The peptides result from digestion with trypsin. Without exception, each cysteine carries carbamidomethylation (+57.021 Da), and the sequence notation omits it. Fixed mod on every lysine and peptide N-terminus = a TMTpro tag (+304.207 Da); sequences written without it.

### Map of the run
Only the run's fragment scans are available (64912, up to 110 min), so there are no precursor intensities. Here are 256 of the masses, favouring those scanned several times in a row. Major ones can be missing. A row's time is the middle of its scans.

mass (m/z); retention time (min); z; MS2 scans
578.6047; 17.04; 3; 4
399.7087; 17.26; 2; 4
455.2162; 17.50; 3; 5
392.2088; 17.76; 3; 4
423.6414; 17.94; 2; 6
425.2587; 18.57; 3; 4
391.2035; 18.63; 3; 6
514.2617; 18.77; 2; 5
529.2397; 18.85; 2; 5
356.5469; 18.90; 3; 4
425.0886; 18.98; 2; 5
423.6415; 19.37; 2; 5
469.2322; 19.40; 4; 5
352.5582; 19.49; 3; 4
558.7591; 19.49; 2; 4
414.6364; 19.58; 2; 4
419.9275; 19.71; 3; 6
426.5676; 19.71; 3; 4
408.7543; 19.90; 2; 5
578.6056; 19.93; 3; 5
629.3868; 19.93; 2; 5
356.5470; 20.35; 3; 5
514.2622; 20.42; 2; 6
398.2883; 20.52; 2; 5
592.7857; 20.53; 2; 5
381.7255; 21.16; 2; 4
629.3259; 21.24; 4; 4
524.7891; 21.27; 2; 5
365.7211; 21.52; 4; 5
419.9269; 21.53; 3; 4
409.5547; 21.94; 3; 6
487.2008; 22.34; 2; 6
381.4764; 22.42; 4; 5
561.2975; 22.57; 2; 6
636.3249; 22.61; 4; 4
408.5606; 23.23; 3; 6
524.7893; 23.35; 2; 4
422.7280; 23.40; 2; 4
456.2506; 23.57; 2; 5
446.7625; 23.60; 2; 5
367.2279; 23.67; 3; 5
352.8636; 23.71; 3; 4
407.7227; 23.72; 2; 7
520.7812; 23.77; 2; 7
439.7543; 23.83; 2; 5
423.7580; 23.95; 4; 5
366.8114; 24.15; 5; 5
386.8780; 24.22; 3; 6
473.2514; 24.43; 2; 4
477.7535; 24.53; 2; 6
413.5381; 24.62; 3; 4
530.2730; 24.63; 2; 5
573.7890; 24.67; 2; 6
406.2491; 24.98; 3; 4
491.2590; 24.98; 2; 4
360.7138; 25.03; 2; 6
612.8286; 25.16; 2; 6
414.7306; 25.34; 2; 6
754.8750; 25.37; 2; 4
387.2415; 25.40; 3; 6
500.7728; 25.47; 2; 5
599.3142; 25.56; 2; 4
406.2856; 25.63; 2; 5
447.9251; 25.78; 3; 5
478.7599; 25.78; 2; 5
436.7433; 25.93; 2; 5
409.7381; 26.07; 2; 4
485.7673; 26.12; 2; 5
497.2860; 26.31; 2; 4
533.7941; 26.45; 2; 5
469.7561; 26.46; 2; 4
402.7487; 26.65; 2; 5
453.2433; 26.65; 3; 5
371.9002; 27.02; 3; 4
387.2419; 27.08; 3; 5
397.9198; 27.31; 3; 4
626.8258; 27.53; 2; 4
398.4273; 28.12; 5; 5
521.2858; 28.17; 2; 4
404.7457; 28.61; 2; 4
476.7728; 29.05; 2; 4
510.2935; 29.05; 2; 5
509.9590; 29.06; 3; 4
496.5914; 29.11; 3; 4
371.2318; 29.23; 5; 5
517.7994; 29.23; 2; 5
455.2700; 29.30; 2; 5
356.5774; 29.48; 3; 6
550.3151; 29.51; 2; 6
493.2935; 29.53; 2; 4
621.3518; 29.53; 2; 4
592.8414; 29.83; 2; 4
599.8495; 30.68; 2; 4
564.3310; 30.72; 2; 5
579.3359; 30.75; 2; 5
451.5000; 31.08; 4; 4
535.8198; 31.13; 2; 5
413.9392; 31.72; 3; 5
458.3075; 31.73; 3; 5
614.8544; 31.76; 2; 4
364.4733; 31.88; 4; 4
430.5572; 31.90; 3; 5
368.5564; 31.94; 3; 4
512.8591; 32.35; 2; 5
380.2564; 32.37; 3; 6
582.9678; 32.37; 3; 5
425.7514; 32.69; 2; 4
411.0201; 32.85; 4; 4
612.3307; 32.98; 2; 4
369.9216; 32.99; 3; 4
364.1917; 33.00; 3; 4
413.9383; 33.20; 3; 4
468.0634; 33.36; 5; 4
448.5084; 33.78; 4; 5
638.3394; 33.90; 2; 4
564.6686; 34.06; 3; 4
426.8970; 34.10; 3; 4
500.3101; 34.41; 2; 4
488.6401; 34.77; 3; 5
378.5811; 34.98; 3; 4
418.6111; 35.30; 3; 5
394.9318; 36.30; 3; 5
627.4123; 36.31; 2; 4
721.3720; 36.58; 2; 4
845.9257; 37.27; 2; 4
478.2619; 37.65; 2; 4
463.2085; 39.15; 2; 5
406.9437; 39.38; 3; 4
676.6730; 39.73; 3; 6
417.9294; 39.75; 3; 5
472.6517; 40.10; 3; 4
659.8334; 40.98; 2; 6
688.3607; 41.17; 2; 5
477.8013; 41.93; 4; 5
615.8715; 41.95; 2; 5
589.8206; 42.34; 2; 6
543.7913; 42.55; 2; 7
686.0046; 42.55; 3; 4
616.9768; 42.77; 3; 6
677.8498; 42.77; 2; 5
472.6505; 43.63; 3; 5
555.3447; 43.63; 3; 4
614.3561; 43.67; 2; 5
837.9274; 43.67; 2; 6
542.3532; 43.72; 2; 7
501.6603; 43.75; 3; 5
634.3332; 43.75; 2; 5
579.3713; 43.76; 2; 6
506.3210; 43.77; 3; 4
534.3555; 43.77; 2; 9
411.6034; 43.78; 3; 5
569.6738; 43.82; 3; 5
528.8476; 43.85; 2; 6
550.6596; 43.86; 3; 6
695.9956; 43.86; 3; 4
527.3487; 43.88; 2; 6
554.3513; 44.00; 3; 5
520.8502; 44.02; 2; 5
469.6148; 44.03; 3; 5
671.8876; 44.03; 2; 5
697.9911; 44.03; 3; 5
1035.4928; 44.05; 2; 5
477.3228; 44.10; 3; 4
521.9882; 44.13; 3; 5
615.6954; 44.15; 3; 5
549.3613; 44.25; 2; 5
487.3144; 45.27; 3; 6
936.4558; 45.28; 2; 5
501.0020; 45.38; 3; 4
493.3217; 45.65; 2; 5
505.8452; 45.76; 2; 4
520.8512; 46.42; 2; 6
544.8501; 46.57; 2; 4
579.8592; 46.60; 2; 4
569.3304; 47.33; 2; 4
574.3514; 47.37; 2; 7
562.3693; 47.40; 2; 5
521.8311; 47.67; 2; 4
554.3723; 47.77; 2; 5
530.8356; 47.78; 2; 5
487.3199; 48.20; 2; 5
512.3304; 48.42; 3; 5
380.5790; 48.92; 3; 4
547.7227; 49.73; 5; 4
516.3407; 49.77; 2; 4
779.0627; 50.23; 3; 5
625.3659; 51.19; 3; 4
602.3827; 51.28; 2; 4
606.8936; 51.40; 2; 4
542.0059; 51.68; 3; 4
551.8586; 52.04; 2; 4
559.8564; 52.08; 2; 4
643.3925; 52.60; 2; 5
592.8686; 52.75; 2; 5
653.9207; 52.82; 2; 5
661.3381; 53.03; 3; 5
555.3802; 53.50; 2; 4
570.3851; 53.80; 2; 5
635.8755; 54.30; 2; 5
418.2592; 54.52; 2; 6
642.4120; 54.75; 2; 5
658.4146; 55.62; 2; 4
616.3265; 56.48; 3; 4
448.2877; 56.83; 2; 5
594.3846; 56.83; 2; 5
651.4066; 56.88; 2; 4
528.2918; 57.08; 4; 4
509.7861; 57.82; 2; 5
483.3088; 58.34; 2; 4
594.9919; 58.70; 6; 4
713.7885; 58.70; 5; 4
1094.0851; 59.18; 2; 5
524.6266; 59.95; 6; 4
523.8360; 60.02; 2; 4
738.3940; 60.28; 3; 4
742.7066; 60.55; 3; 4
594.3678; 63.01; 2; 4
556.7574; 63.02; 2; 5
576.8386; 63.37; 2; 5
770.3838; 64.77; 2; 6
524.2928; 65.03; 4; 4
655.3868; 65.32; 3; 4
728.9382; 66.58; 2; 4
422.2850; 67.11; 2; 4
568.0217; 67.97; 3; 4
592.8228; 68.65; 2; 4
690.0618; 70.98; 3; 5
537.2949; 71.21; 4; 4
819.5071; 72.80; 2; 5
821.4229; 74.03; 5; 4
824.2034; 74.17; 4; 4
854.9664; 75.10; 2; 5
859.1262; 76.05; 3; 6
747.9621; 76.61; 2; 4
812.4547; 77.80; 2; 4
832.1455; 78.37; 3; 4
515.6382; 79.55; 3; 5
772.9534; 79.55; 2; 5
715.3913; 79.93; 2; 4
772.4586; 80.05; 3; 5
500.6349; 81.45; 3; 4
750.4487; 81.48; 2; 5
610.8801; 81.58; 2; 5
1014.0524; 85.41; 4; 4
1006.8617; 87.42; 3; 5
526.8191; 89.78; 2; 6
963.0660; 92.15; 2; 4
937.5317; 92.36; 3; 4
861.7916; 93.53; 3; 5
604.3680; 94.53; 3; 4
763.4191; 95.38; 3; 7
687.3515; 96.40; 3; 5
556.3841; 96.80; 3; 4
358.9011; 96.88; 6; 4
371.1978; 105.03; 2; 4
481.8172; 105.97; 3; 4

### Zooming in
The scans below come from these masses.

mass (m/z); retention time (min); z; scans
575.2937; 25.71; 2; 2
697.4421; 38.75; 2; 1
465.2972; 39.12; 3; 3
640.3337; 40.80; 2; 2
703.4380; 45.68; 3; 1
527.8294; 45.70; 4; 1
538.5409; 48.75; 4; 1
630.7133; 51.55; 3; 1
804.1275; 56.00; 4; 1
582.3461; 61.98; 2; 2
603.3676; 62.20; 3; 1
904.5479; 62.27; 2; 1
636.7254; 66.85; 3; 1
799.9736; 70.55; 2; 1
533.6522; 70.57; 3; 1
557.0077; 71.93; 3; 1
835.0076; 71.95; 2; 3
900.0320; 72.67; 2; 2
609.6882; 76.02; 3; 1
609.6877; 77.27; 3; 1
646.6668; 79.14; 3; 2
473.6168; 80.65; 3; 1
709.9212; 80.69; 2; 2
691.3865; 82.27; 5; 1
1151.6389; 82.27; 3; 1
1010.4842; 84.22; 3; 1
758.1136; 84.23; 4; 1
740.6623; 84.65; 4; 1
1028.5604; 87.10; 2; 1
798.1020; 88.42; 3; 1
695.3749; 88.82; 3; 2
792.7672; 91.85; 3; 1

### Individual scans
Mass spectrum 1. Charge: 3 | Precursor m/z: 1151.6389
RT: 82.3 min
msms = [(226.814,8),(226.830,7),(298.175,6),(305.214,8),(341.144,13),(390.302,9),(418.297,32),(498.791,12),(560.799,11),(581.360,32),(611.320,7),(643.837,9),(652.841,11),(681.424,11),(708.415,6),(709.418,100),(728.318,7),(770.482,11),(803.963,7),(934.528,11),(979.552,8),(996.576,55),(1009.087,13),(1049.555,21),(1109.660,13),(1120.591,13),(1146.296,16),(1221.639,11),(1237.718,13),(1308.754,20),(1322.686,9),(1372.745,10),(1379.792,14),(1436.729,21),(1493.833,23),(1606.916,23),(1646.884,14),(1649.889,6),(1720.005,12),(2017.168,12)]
Peptide candidates: {"LYQPQDATTNPSLILNAAQIPEYRK": "99%"}
Explained peaks: 770.482 [y3], 996.576 [y5], 498.791 [y5^2], 1109.660 [y6], 1237.718 [y7], 1308.754 [y8], 1379.792 [y9], 1493.833 [y10], 1606.916 [y11], 803.963 [y11^2], 1720.005 [y12], 2017.168 [y15], 1009.087 [y15^2], 1372.745 [y22^2], 418.297 [b1], 581.360 [b2], 709.418 [b3], 934.528 [b5], 1049.555 [b6], 1120.591 [b7], 1221.639 [b8], 1322.686 [b9], 1436.729 [b10], 979.552 [y5-NH3], 390.302 [a1], 681.424 [a3], 298.175 [internal PSL], 341.144 [internal PQD], 305.214 [intact tag]

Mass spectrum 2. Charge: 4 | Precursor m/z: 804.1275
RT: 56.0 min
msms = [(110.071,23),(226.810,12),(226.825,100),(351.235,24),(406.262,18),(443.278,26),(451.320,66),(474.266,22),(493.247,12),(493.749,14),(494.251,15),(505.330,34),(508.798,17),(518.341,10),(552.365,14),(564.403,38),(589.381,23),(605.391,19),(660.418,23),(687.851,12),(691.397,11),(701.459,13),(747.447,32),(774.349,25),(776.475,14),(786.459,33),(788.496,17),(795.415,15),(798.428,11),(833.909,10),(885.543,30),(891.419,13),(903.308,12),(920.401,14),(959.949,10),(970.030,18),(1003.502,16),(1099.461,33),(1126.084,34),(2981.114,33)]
Peptide candidates: {"TVPDN(+0.98)GNYEHDYEGADDMPSHIK": "75%", "TVPDNGN(+0.98)YEHDYEGADDMPSHIK": "20%"}
Localization is not certain.
Explained peaks under the best match: 451.320 [y1], 564.403 [y2], 701.459 [y3], 351.235 [y3^2], 788.496 [y4], 885.543 [y5], 443.278 [y5^2], 508.798 [y6^2], 687.851 [y10^2], 833.909 [y12^2], 891.419 [y13^2], 959.949 [y14^2], 406.262 [b1], 505.330 [b2], 1003.502 [b7], 774.349 [b11^2], 920.401 [b13^2], 1099.461 [b17^2], 110.071 [H immonium]

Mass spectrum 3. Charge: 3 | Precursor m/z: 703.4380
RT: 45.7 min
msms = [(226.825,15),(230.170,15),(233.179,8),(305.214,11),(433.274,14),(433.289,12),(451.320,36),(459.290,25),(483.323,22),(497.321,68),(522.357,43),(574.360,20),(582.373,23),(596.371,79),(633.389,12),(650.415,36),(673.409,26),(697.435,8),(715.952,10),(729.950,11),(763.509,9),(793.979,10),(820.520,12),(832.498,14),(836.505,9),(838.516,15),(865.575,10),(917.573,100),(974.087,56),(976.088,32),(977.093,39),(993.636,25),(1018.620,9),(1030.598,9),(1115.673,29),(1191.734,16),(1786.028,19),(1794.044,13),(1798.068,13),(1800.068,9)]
Peptide candidates: {"QKQPTPGIQAK": "99%"}
Explained peaks: 451.320 [y1], 522.357 [y2], 650.415 [y3], 820.520 [y5], 917.573 [y6], 459.290 [y6^2], 1018.620 [y7], 1115.673 [y8], 838.516 [y10^2], 433.274 [b1], 865.575 [b2], 433.289 [b2^2], 993.636 [b3], 497.321 [b3^2], 1191.734 [b5], 596.371 [b5^2], 673.409 [b7^2], 729.950 [b8^2], 793.979 [b9^2], 633.389 [y3-NH3], 697.435 [p-H2O^3], 305.214 [intact tag]

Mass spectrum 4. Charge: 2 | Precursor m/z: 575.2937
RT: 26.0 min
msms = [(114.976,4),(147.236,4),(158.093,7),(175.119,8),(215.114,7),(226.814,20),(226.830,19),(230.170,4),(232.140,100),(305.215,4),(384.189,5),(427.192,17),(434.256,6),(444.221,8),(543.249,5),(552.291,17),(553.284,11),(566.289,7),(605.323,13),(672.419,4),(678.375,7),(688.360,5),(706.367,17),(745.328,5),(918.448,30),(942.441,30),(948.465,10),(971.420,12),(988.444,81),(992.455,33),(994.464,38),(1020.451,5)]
Peptide candidates: no peptide assigned

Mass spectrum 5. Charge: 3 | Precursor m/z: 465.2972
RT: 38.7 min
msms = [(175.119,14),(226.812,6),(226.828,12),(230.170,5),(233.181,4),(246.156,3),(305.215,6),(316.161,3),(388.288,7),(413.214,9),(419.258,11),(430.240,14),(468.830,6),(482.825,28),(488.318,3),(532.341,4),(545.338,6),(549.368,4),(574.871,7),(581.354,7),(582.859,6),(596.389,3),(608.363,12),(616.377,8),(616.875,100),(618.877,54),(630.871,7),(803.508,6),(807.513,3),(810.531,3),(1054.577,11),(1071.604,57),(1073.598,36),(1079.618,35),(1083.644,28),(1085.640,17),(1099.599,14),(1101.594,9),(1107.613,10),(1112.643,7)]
Peptide candidates: {"NLKPSAR": "98%"}
Explained peaks: 175.119 [y1], 246.156 [y2], 430.240 [y4], 488.318 [y6^2], 419.258 [b1], 532.341 [b2], 482.825 [b3^2], 574.871 [b5^2], 316.161 [y3-NH3], 413.214 [y4-NH3], 305.215 [intact tag]

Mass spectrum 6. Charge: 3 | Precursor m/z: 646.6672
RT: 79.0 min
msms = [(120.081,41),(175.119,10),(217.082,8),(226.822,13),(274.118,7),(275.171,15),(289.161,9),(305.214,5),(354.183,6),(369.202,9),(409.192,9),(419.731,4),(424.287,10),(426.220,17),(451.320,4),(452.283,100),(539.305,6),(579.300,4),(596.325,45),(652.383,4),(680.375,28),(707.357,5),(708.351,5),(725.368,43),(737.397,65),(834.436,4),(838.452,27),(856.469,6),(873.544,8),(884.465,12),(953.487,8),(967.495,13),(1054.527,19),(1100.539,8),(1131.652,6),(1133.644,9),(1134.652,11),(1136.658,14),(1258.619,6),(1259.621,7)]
Peptide candidates: {"FPMGFSELEGIHNR": "99%"}
Explained peaks: 175.119 [y1], 289.161 [y2], 426.220 [y3], 539.305 [y4], 596.325 [y5], 725.368 [y6], 838.452 [y7], 419.731 [y7^2], 967.495 [y8], 1054.527 [y9], 1258.619 [y11], 452.283 [b1], 680.375 [b3], 737.397 [b4], 884.465 [b5], 1100.539 [b7], 409.192 [y3-NH3], 579.300 [y5-NH3], 707.357 [y6-H2O], 354.183 [y6-H2O^2], 953.487 [b6-H2O], 424.287 [a1], 652.383 [a3], 856.469 [a5], 217.082 [internal SE], 120.081 [F immonium], 305.214 [intact tag], 1259.621 [y11 isotope]

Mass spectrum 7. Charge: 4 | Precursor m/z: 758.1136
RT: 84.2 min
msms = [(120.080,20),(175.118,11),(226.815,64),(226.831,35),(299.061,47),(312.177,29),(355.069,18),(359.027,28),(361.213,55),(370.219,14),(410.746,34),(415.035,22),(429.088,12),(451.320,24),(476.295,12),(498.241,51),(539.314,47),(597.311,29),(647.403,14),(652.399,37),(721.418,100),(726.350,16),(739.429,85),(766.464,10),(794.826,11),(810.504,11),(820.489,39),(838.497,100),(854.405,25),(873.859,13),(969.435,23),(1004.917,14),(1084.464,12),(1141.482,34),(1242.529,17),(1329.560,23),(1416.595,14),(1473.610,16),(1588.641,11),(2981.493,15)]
Peptide candidates: {"SFISVIAGGFGTDGSSTGDDQEVGEHR": "99%"}
Explained peaks: 175.118 [y1], 312.177 [y2], 498.241 [y4], 597.311 [y5], 726.350 [y6], 854.405 [y7], 969.435 [y8], 1084.464 [y9], 1141.482 [y10], 1242.529 [y11], 1329.560 [y12], 1416.595 [y13], 1473.610 [y14], 1588.641 [y15], 794.826 [y15^2], 873.859 [y17^2], 539.314 [b2], 652.399 [b3], 739.429 [b4], 838.497 [b5], 721.418 [b4-H2O], 820.489 [b5-H2O], 810.504 [a5], 120.080 [F immonium]

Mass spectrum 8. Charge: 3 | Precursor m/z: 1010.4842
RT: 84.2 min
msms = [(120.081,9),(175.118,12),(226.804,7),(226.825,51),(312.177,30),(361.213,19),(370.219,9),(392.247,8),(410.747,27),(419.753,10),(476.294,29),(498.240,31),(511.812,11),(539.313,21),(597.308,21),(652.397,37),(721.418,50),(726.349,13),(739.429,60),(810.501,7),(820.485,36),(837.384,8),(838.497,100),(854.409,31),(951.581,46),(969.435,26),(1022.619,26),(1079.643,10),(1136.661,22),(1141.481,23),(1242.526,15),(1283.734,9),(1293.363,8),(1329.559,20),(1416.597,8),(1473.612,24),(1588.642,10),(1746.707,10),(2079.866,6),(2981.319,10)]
The same neutral mass as scan 7, at another charge and at about the same time. Shared peaks include that scan's y7, y8, y10, y11, y12, y13, y14 and y15.
Peptide candidates: {"SFISVIAGGFGTDGSSTGDDQEVGEHR": "99%"}
Explained peaks: 175.118 [y1], 312.177 [y2], 498.240 [y4], 597.308 [y5], 726.349 [y6], 854.409 [y7], 969.435 [y8], 1141.481 [y10], 1242.526 [y11], 1329.559 [y12], 1416.597 [y13], 1473.612 [y14], 1588.642 [y15], 1746.707 [y17], 392.247 [b1], 539.313 [b2], 652.397 [b3], 739.429 [b4], 838.497 [b5], 951.581 [b6], 1022.619 [b7], 1079.643 [b8], 1136.661 [b9], 1283.734 [b10], 837.384 [y7-NH3], 721.418 [b4-H2O], 820.485 [b5-H2O], 810.501 [a5], 120.081 [F immonium]

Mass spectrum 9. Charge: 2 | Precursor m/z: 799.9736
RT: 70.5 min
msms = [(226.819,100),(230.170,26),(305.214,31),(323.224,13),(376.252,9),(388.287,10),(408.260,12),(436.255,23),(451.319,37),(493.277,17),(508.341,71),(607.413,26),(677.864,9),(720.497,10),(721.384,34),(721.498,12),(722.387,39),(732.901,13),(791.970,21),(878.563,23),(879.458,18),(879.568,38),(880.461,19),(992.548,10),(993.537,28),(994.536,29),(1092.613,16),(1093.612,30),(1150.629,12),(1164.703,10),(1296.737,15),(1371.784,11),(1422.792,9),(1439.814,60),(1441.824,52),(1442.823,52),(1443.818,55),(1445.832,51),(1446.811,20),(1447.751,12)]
Peptide candidates: {"MGLDGTLVGK": "99%"}
Explained peaks: 451.319 [y1], 508.341 [y2], 607.413 [y3], 720.497 [y4], 878.563 [y6], 436.255 [b1], 493.277 [b2], 721.384 [b4], 879.458 [b6], 992.548 [b7], 408.260 [a1], 305.214 [intact tag], 880.461 [b6 isotope]

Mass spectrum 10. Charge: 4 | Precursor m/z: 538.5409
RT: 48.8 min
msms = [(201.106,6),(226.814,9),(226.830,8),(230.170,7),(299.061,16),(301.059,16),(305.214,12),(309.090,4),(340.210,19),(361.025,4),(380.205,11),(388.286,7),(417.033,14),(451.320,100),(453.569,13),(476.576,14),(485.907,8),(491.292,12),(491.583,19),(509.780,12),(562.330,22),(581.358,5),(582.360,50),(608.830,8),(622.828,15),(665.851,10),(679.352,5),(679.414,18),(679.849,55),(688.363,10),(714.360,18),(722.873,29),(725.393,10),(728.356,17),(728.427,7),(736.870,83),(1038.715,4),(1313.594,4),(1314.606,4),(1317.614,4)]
Peptide candidates: {"WAYHRPENNPMK": "99%"}
Explained peaks: 451.320 [y1], 582.360 [y2], 679.414 [y3], 340.210 [y3^2], 491.292 [b1], 562.330 [b2], 725.393 [b3], 509.780 [b5^2], 622.828 [b7^2], 679.849 [b8^2], 453.569 [b8^3], 736.870 [b9^2], 491.583 [b9^3], 728.356 [b9-NH3^2], 305.214 [intact tag]

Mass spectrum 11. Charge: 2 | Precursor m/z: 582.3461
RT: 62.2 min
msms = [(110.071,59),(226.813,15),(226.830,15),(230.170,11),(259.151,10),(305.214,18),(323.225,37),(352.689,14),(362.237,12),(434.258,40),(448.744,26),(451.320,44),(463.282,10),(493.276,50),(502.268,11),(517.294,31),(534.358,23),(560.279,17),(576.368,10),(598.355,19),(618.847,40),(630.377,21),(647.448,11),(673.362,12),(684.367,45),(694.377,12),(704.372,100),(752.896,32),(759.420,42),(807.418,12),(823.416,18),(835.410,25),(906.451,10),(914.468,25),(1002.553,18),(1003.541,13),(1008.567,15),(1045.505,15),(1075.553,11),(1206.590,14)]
Peptide candidates: no confident match

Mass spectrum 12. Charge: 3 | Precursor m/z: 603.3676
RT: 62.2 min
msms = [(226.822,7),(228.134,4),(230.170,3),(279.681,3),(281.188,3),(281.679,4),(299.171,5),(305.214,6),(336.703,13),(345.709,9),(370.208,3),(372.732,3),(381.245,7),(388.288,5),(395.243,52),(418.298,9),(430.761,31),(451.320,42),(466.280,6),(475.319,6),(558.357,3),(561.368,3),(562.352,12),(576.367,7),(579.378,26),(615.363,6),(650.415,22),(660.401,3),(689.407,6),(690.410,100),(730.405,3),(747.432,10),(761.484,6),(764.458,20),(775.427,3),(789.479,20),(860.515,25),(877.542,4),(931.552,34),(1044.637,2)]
Peptide candidates: {"IGTNVAALNAQK": "99%"}
Explained peaks: 451.320 [y1], 579.378 [y2], 650.415 [y3], 764.458 [y4], 877.542 [y5], 418.298 [b1], 475.319 [b2], 576.367 [b3], 690.410 [b4], 789.479 [b5], 860.515 [b6], 931.552 [b7], 1044.637 [b8], 561.368 [y2-H2O], 562.352 [y2-NH3], 281.679 [y2-NH3^2], 747.432 [y4-NH3], 430.761 [y5-NH3^2], 466.280 [y6-NH3^2], 558.357 [b3-H2O], 761.484 [a5], 228.134 [internal LN], 299.171 [internal ALN], 370.208 [internal AALN], 305.214 [intact tag]

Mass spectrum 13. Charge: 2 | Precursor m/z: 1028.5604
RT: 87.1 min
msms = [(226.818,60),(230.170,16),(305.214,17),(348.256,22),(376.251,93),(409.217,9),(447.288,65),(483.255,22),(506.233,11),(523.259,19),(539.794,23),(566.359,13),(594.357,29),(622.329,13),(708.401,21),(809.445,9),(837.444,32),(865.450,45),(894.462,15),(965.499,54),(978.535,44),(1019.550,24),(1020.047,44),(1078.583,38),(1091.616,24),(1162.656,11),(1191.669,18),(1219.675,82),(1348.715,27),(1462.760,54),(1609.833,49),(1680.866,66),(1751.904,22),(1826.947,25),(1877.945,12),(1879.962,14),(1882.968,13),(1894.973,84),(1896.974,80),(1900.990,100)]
Peptide candidates: {"AAFNEGAILGSVVNFSR": "99%"}
Explained peaks: 409.217 [y3], 523.259 [y4], 622.329 [y5], 865.450 [y8], 978.535 [y9], 1091.616 [y10], 1162.656 [y11], 1219.675 [y12], 1348.715 [y13], 1462.760 [y14], 1609.833 [y15], 1680.866 [y16], 376.251 [b1], 447.288 [b2], 594.357 [b3], 708.401 [b4], 837.444 [b5], 894.462 [b6], 965.499 [b7], 1078.583 [b8], 1191.669 [b9], 506.233 [y4-NH3], 348.256 [a1], 566.359 [a3], 809.445 [a5], 1019.550 [p-H2O^2], 1020.047 [p-NH3^2], 305.214 [intact tag]

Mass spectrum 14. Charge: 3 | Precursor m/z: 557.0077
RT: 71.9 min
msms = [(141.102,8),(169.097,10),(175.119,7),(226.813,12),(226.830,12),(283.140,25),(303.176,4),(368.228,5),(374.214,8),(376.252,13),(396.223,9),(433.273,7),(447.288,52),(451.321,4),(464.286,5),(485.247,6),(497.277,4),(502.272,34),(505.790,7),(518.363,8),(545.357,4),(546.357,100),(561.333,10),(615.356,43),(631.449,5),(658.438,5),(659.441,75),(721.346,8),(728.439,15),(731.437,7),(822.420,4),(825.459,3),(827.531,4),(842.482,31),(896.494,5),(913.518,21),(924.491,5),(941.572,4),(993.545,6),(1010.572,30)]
Peptide candidates: {"AAVLPANLIQAQR": "99%"}
Explained peaks: 175.119 [y1], 303.176 [y2], 374.214 [y3], 502.272 [y4], 615.356 [y5], 728.439 [y6], 842.482 [y7], 913.518 [y8], 1010.572 [y9], 505.790 [y9^2], 376.252 [b1], 447.288 [b2], 546.357 [b3], 659.441 [b4], 827.531 [b6], 941.572 [b7], 485.247 [y4-NH3], 825.459 [y7-NH3], 896.494 [y8-NH3], 993.545 [y9-NH3], 497.277 [y9-NH3^2], 518.363 [a3], 631.449 [a4], 141.102 [internal PA-CO], 169.097 [internal PA], 283.140 [internal PAN], 396.223 [internal LPAN]

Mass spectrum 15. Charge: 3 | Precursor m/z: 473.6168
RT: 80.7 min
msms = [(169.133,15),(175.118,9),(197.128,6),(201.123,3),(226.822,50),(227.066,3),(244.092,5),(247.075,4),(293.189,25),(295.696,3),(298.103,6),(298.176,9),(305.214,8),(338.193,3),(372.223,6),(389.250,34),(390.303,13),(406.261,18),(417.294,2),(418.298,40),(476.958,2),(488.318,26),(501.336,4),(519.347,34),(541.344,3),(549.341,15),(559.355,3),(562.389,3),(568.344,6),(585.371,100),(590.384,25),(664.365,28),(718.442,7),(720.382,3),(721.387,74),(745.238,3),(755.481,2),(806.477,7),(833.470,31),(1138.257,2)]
Peptide candidates: {"IMDGLPVTIR": "99%"}
Explained peaks: 175.118 [y1], 389.250 [y3], 488.318 [y4], 585.371 [y5], 293.189 [y5^2], 755.481 [y7], 418.298 [b1], 549.341 [b2], 664.365 [b3], 721.387 [b4], 372.223 [y3-NH3], 568.344 [y5-NH3], 390.303 [a1], 169.133 [internal PV-CO], 197.128 [internal PV], 201.123 [internal VT], 247.075 [internal MD], 298.176 [internal PVT], 305.214 [intact tag]

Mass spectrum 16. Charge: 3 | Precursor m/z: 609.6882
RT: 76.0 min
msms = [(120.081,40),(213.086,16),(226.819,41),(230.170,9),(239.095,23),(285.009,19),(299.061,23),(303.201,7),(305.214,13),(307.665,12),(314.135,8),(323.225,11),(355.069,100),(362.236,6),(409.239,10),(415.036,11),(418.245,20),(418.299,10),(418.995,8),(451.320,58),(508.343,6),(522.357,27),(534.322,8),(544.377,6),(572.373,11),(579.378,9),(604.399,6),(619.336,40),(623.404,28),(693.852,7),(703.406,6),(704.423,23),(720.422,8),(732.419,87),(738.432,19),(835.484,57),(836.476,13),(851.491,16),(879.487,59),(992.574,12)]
Peptide candidates: {"T(+27.99)AGGLFIPDTAK": "65%", "something else": "35%"}
Explained peaks: 451.320 [y1], 522.357 [y2], 623.404 [y3], 738.432 [y4], 835.484 [y5], 418.245 [y5^2], 619.336 [b4], 732.419 [b5], 879.487 [b6], 992.574 [b7], 303.201 [y3-H2O^2], 720.422 [y4-H2O], 409.239 [y5-H2O^2], 534.322 [a3], 704.423 [a5], 851.491 [a6], 213.086 [internal PD], 314.135 [internal PDT], 120.081 [F immonium], 305.214 [intact tag]

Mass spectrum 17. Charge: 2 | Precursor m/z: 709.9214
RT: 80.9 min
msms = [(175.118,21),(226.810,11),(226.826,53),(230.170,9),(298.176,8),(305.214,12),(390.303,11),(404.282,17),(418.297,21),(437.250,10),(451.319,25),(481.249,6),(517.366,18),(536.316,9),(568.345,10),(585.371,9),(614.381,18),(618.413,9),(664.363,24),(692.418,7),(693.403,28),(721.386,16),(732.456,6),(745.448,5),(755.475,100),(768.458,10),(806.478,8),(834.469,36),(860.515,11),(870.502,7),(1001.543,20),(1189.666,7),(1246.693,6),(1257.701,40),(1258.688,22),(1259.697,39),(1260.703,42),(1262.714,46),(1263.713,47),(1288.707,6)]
The same neutral mass as scan 15, in a different charge state and at about the same time. The peaks in common include scan 15's b1, b3, b4, y1, y5 and y7.
Peptide candidates: {"IMDGLPVTIR": "99%"}
Explained peaks: 175.118 [y1], 585.371 [y5], 755.475 [y7], 870.502 [y8], 1001.543 [y9], 418.297 [b1], 664.363 [b3], 721.386 [b4], 834.469 [b5], 568.345 [y5-NH3], 390.303 [a1], 806.478 [a5], 298.176 [internal PVT], 305.214 [intact tag]

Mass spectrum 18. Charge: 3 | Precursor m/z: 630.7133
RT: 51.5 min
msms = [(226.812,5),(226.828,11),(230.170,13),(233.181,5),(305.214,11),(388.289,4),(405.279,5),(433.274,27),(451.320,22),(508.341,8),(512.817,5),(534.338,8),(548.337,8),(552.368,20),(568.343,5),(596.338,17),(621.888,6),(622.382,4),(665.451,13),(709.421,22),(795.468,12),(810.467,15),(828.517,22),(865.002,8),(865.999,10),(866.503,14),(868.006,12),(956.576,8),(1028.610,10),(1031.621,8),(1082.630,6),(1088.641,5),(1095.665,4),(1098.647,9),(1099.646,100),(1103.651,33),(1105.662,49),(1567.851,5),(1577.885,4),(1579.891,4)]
Peptide candidates: {"KTEGAPW(+3.99)GK": "40%", "something else": "60%"}
Explained peaks: 451.320 [y1], 508.341 [y2], 795.468 [y4], 866.503 [y5], 512.817 [b4^2], 1095.665 [b5], 548.337 [b5^2], 305.214 [intact tag]

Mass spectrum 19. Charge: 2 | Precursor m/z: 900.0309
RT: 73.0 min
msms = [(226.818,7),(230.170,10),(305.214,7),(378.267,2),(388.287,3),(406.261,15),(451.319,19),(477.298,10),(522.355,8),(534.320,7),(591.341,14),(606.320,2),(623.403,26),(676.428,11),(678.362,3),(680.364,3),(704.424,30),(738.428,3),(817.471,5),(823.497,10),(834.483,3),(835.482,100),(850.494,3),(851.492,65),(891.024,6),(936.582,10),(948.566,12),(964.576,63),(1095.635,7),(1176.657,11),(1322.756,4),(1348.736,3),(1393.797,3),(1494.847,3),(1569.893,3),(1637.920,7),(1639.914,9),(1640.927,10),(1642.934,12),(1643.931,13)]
Peptide candidates: {"TAGGLFIPDTAK": "99%"}
Explained peaks: 451.319 [y1], 522.355 [y2], 623.403 [y3], 738.428 [y4], 835.482 [y5], 948.566 [y6], 1095.635 [y7], 1322.756 [y10], 1393.797 [y11], 406.261 [b1], 477.298 [b2], 534.320 [b3], 591.341 [b4], 704.424 [b5], 851.492 [b6], 964.576 [b7], 1176.657 [b9], 1348.736 [b11], 817.471 [y5-H2O], 378.267 [a1], 676.428 [a5], 823.497 [a6], 936.582 [a7], 891.024 [p-H2O^2], 305.214 [intact tag]

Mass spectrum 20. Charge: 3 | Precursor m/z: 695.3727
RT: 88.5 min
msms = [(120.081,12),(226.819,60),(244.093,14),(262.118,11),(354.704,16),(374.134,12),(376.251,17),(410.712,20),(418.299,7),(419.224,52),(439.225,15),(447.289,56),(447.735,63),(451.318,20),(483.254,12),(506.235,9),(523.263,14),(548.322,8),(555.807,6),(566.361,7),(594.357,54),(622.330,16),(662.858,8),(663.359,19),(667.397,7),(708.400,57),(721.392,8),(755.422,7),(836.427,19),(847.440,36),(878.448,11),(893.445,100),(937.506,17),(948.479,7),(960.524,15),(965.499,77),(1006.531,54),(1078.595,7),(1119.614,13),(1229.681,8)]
Relative to scan 13, the neutral mass is about 27.99 Da heavier. Shared peaks include that scan's b1, b2, b3, b4, b7, b8, y4 and y5. Shifted by that mass: scan 13's y8 to 893.445, y9 to 1006.531, y10 to 1119.614.
Peptide candidates: {"AAFNEGAILGS(+27.99)VVNFSR": "90%"}
Explained peaks: 523.263 [y4], 622.330 [y5], 721.392 [y6], 836.427 [y7], 893.445 [y8], 1006.531 [y9], 1119.614 [y10], 376.251 [b1], 447.289 [b2], 594.357 [b3], 708.400 [b4], 965.499 [b7], 1078.595 [b8], 506.235 [y4-NH3], 948.479 [b7-NH3], 566.361 [a3], 937.506 [a7], 244.093 [internal NE], 262.118 [internal FN], 120.081 [F immonium]

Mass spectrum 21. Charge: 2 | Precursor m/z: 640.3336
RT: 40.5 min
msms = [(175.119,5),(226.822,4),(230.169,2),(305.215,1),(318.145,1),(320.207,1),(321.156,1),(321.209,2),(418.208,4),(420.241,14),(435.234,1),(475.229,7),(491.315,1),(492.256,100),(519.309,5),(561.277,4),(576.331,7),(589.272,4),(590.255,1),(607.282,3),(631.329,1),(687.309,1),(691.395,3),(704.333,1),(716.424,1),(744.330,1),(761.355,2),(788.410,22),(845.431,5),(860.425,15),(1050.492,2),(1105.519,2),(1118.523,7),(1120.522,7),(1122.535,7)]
Peptide candidates: {"DVGPN(+0.98)GPYR": "99%"}
Explained peaks: 175.119 [y1], 435.234 [y3], 492.256 [y4], 607.282 [y5], 704.333 [y6], 761.355 [y7], 860.425 [y8], 420.241 [b1], 519.309 [b2], 576.331 [b3], 788.410 [b5], 845.431 [b6], 321.156 [y2-NH3], 418.208 [y3-NH3], 475.229 [y4-NH3], 590.255 [y5-NH3], 687.309 [y6-NH3], 744.330 [y7-NH3], 491.315 [a2], 631.329 [p-H2O^2], 318.145 [internal GPY], 305.215 [intact tag]

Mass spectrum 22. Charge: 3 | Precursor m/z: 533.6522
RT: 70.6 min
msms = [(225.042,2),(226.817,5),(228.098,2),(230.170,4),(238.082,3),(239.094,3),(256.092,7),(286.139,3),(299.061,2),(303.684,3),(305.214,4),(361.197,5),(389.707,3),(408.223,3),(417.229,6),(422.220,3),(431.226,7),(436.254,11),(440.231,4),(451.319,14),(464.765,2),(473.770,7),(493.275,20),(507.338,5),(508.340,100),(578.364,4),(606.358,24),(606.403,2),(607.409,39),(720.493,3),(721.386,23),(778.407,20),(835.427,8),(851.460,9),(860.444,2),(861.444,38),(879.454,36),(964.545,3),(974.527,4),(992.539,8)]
The same neutral mass as scan 9, in a different charge state and at about the same time. Recurring here: that scan's b2, b4, b6, b7, y1, y2, y3 and y4.
Peptide candidates: {"MGLDGTLVGK": "99%"}
Explained peaks: 451.319 [y1], 508.340 [y2], 607.409 [y3], 720.493 [y4], 436.254 [b1], 493.275 [b2], 606.358 [b3], 721.386 [b4], 778.407 [b5], 879.454 [b6], 992.539 [b7], 861.444 [b6-H2O], 974.527 [b7-H2O], 578.364 [a3], 851.460 [a6], 964.545 [a7], 286.139 [internal GLD], 305.214 [intact tag]

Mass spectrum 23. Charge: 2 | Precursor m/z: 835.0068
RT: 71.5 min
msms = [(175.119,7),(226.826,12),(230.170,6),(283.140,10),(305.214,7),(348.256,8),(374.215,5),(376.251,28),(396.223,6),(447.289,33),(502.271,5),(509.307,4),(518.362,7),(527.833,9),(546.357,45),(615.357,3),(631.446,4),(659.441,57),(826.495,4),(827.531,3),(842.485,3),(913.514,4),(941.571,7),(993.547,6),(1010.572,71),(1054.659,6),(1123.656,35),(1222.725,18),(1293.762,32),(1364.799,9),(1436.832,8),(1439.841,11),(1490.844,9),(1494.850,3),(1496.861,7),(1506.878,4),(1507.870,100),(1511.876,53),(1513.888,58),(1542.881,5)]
The same neutral mass as scan 14, in a different charge state and at about the same time. Shared peaks include scan 14's b7, y1, y3, y4, y5, y7, y8 and y9.
Peptide candidates: {"AAVLPANLIQAQR": "99%"}
Explained peaks: 175.119 [y1], 374.215 [y3], 502.271 [y4], 615.357 [y5], 842.485 [y7], 913.514 [y8], 1010.572 [y9], 1123.656 [y10], 1222.725 [y11], 1293.762 [y12], 376.251 [b1], 447.289 [b2], 546.357 [b3], 659.441 [b4], 827.531 [b6], 941.571 [b7], 1054.659 [b8], 993.547 [y9-NH3], 348.256 [a1], 518.362 [a3], 631.446 [a4], 826.495 [p-NH3^2], 283.140 [internal PAN], 396.223 [internal LPAN], 509.307 [internal PANLI], 305.214 [intact tag]

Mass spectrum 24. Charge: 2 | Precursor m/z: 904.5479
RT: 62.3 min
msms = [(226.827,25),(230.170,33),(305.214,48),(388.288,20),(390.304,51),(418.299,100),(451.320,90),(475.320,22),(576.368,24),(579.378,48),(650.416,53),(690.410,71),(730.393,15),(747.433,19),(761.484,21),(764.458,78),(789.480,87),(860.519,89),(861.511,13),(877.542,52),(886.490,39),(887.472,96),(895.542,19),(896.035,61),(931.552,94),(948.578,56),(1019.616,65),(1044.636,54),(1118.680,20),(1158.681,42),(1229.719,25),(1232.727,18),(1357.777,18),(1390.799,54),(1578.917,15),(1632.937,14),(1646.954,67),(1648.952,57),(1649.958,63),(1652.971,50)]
Same neutral mass as scan 12, at another charge and at about the same time. The peaks in common include that scan's b6, b7, b8, y1, y2, y3, y4 and y5.
Peptide candidates: {"IGTNVAALNAQK": "99%"}
Explained peaks: 451.320 [y1], 579.378 [y2], 650.416 [y3], 764.458 [y4], 877.542 [y5], 948.578 [y6], 1019.616 [y7], 1118.680 [y8], 1232.727 [y9], 1390.799 [y11], 418.299 [b1], 475.320 [b2], 576.368 [b3], 690.410 [b4], 789.480 [b5], 860.519 [b6], 931.552 [b7], 1044.636 [b8], 1158.681 [b9], 1229.719 [b10], 1357.777 [b11], 747.433 [y4-NH3], 390.304 [a1], 761.484 [a5], 895.542 [p-H2O^2], 896.035 [p-NH3^2], 305.214 [intact tag]

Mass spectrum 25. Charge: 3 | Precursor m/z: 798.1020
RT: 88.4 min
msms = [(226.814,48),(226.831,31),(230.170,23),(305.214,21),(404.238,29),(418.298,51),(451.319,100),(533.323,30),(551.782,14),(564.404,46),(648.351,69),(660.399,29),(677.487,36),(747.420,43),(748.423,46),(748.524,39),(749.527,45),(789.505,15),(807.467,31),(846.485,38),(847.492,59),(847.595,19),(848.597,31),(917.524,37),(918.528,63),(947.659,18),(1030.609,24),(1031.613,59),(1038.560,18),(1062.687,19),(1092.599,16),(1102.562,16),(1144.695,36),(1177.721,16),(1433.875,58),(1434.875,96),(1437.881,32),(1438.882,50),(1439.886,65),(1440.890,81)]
Peptide candidates: {"VGAQFVADVVPFEM(+15.99)MK": "50%", "VGAQFVADVVPFEMM(+15.99)K": "40%"}
Localization is not certain.
Explained peaks under the best match: 451.319 [y1], 1102.562 [y6], 551.782 [y6^2], 660.399 [b4], 807.467 [b5], 1092.599 [b8], 1038.560 [y6-CH4SO], 305.214 [intact tag]

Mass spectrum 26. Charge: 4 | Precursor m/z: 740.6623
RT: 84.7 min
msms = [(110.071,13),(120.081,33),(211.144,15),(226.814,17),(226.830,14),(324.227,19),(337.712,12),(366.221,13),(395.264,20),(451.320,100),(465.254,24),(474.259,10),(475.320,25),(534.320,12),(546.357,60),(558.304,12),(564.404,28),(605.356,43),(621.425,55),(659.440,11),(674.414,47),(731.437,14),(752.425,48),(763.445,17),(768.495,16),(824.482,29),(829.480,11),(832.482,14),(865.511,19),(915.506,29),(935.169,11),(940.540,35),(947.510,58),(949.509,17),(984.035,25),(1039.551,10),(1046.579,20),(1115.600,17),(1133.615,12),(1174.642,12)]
Peptide candidates: {"ASAAFIQHGDKYLADIYQLAR": "90%"}
Explained peaks: 763.445 [y6], 949.509 [y8], 829.480 [y11^2], 915.506 [y13^2], 984.035 [y14^2], 534.320 [b3], 605.356 [b4], 752.425 [b5], 865.511 [b6], 1039.551 [y15-NH3^2], 824.482 [internal DKYL], 110.071 [H immonium], 120.081 [F immonium]

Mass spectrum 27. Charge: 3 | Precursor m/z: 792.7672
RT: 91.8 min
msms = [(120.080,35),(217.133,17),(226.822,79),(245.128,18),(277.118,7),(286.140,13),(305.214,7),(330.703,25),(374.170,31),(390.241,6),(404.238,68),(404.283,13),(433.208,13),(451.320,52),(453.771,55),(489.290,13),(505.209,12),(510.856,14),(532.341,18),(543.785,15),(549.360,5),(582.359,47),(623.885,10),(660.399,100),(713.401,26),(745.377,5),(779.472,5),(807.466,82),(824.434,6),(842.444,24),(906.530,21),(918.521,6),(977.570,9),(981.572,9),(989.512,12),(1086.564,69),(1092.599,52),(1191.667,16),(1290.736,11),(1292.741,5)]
Peptide candidates: {"VGAQFVADVVPFEMMK": "99%"}
Explained peaks: 451.320 [y1], 582.359 [y2], 713.401 [y3], 842.444 [y4], 989.512 [y5], 1086.564 [y6], 543.785 [y6^2], 404.283 [b1], 532.341 [b3], 660.399 [b4], 807.466 [b5], 906.530 [b6], 977.570 [b7], 1092.599 [b8], 1191.667 [b9], 1290.736 [b10], 824.434 [y4-H2O], 779.472 [a5], 217.133 [internal PF-CO], 245.128 [internal PF], 277.118 [internal FE], 286.140 [internal VAD], 374.170 [internal PFE], 433.208 [internal FVAD], 505.209 [internal PFEM], 120.080 [F immonium], 305.214 [intact tag]

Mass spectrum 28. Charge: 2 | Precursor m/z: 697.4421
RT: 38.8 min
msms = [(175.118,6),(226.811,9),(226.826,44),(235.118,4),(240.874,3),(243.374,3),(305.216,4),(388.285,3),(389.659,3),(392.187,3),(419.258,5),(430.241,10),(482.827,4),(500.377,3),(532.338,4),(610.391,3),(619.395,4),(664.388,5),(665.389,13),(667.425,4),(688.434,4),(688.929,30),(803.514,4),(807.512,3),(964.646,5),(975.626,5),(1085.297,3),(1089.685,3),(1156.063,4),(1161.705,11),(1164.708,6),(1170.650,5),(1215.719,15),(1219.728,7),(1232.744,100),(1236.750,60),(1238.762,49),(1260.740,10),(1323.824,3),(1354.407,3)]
Same neutral mass as scan 5, in a different charge state and at about the same time. Shared peaks include scan 5's b1, b2, y1 and y4.
Peptide candidates: {"NLKPSAR": "85%", "something else": "15%"}
Explained peaks: 175.118 [y1], 430.241 [y4], 975.626 [y6], 419.258 [b1], 532.338 [b2], 964.646 [b3], 610.391 [b6^2], 688.434 [p-H2O^2], 688.929 [p-NH3^2], 305.216 [intact tag]

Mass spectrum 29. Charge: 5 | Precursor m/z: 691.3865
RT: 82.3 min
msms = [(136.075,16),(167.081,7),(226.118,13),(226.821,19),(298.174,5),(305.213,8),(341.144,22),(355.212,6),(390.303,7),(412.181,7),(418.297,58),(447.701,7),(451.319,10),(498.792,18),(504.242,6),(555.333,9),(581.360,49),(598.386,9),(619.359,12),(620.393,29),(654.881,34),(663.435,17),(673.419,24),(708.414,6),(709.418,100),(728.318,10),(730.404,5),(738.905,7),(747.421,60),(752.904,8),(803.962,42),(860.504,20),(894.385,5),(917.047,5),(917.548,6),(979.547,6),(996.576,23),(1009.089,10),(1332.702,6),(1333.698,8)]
The same neutral mass as scan 1, in a different charge state and at about the same time. The peaks in common include that scan's b1, b2, b3, y5, y5^2, y11^2 and y15^2.
Peptide candidates: {"LYQPQDATTNPSLILNAAQIPEYRK": "99%"}
Explained peaks: 451.319 [y1], 996.576 [y5], 498.792 [y5^2], 555.333 [y6^2], 619.359 [y7^2], 654.881 [y8^2], 747.421 [y10^2], 803.962 [y11^2], 860.504 [y12^2], 917.047 [y13^2], 1009.089 [y15^2], 418.297 [b1], 581.360 [b2], 709.418 [b3], 979.547 [y5-NH3], 738.905 [y10-NH3^2], 390.303 [a1], 226.118 [internal QP], 298.174 [internal PSL], 341.144 [internal PQD], 412.181 [internal PQDA], 136.075 [Y immonium], 305.213 [intact tag], 917.548 [y13^2 isotope]

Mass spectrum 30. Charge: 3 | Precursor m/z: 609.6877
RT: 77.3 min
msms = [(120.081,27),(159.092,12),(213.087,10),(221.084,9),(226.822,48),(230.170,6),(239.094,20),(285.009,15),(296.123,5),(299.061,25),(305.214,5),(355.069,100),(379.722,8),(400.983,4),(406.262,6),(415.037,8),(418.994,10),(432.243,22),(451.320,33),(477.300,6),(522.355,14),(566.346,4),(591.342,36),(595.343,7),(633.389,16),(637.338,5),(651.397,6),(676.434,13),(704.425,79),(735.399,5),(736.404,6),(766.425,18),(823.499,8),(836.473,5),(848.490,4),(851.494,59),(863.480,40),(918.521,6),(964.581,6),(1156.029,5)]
Against scan 19, this peptide measures about 27.99 Da heavier. Shared peaks include scan 19's b1, b2, b4, b5, b6, b7, y1 and y2. Shifted by that mass: scan 19's y3 to 651.397, y4 to 766.425, y5 to 863.480.
Peptide candidates: {"TAGGLFIPDT(+27.99)AK": "90%"}
Explained peaks: 451.320 [y1], 522.355 [y2], 651.397 [y3], 766.425 [y4], 863.480 [y5], 432.243 [y5^2], 406.262 [b1], 477.300 [b2], 591.342 [b4], 704.425 [b5], 851.494 [b6], 964.581 [b7], 633.389 [y3-H2O], 676.434 [a5], 823.499 [a6], 213.087 [internal PD], 120.081 [F immonium], 305.214 [intact tag]

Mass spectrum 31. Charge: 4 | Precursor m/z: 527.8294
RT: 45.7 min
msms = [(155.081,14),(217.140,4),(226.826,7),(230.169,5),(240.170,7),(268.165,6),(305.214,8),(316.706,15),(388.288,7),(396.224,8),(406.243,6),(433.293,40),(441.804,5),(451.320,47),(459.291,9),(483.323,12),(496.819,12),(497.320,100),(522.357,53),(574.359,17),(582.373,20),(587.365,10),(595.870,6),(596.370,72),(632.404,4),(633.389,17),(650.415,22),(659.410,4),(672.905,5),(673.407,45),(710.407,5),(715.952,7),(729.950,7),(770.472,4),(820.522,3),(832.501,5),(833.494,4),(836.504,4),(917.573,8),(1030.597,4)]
The same neutral mass as scan 3, at another charge and at about the same time. Recurring here: that scan's b7^2, b8^2, y1, y2, y3, y5, y6 and y6^2.
Peptide candidates: {"QKQPTPGIQAK": "99%"}
Explained peaks: 451.320 [y1], 522.357 [y2], 650.415 [y3], 820.522 [y5], 917.573 [y6], 459.291 [y6^2], 433.293 [b2^2], 497.320 [b3^2], 596.370 [b5^2], 673.407 [b7^2], 729.950 [b8^2], 632.404 [y3-H2O], 633.389 [y3-NH3], 587.365 [b5-H2O^2], 155.081 [internal PG], 268.165 [internal PGI], 396.224 [internal PGIQ], 305.214 [intact tag]

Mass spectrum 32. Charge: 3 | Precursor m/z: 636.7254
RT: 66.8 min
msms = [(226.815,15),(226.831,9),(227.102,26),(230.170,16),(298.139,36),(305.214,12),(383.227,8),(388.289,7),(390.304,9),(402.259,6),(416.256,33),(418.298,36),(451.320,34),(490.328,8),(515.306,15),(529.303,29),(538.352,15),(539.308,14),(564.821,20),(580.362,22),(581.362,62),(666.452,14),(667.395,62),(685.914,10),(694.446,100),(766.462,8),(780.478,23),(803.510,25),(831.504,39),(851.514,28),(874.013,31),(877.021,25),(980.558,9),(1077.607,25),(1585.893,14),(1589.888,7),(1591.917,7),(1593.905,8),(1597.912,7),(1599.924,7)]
Peptide candidates: {"LKEYLDSK": "90%"}
Explained peaks: 451.320 [y1], 538.352 [y2], 766.462 [y4], 418.298 [b1], 490.328 [b3^2], 685.914 [b6^2], 390.304 [a1], 305.214 [intact tag]
Probable second peptide in the scan: LYLHPEALSEK, 3+, precursor 636.71. Ions: 580.362 [y2], 581.362 [b2], 667.395 [y3], 694.446 [b3], 780.478 [y4], 831.504 [b4], 851.514 [y5], 980.558 [y6], 1077.607 [y7]

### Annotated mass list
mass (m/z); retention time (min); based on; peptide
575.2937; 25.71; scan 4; not assigned
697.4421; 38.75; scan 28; NLKPSAR
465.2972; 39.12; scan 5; NLKPSAR
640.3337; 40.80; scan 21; DVGPN(+0.98)GPYR
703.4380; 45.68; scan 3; QKQPTPGIQAK
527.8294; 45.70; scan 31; QKQPTPGIQAK
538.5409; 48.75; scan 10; WAYHRPENNPMK
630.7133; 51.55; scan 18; KTEGAPW(+3.99)GK (only a guess)
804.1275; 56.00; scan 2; TVPDN(+0.98)GNYEHDYEGADDMPSHIK (site uncertain)
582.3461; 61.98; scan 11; not assigned
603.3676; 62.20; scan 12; IGTNVAALNAQK
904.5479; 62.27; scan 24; IGTNVAALNAQK
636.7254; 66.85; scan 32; LKEYLDSK
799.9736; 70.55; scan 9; MGLDGTLVGK
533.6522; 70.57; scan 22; MGLDGTLVGK
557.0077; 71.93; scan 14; AAVLPANLIQAQR
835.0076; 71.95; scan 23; AAVLPANLIQAQR
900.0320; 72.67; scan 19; TAGGLFIPDTAK
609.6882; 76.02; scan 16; T(+27.99)AGGLFIPDTAK (uncertain)
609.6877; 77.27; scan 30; TAGGLFIPDT(+27.99)AK
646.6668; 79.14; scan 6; FPMGFSELEGIHNR
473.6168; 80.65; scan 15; IMDGLPVTIR
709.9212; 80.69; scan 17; IMDGLPVTIR
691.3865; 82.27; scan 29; LYQPQDATTNPSLILNAAQIPEYRK
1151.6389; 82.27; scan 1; LYQPQDATTNPSLILNAAQIPEYRK
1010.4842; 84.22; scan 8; SFISVIAGGFGTDGSSTGDDQEVGEHR
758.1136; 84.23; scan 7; SFISVIAGGFGTDGSSTGDDQEVGEHR
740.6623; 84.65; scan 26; ASAAFIQHGDKYLADIYQLAR
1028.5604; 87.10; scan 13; AAFNEGAILGSVVNFSR
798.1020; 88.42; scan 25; VGAQFVADVVPFEM(+15.99)MK (site uncertain)
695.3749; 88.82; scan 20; AAFNEGAILGS(+27.99)VVNFSR
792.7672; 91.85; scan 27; VGAQFVADVVPFEMMK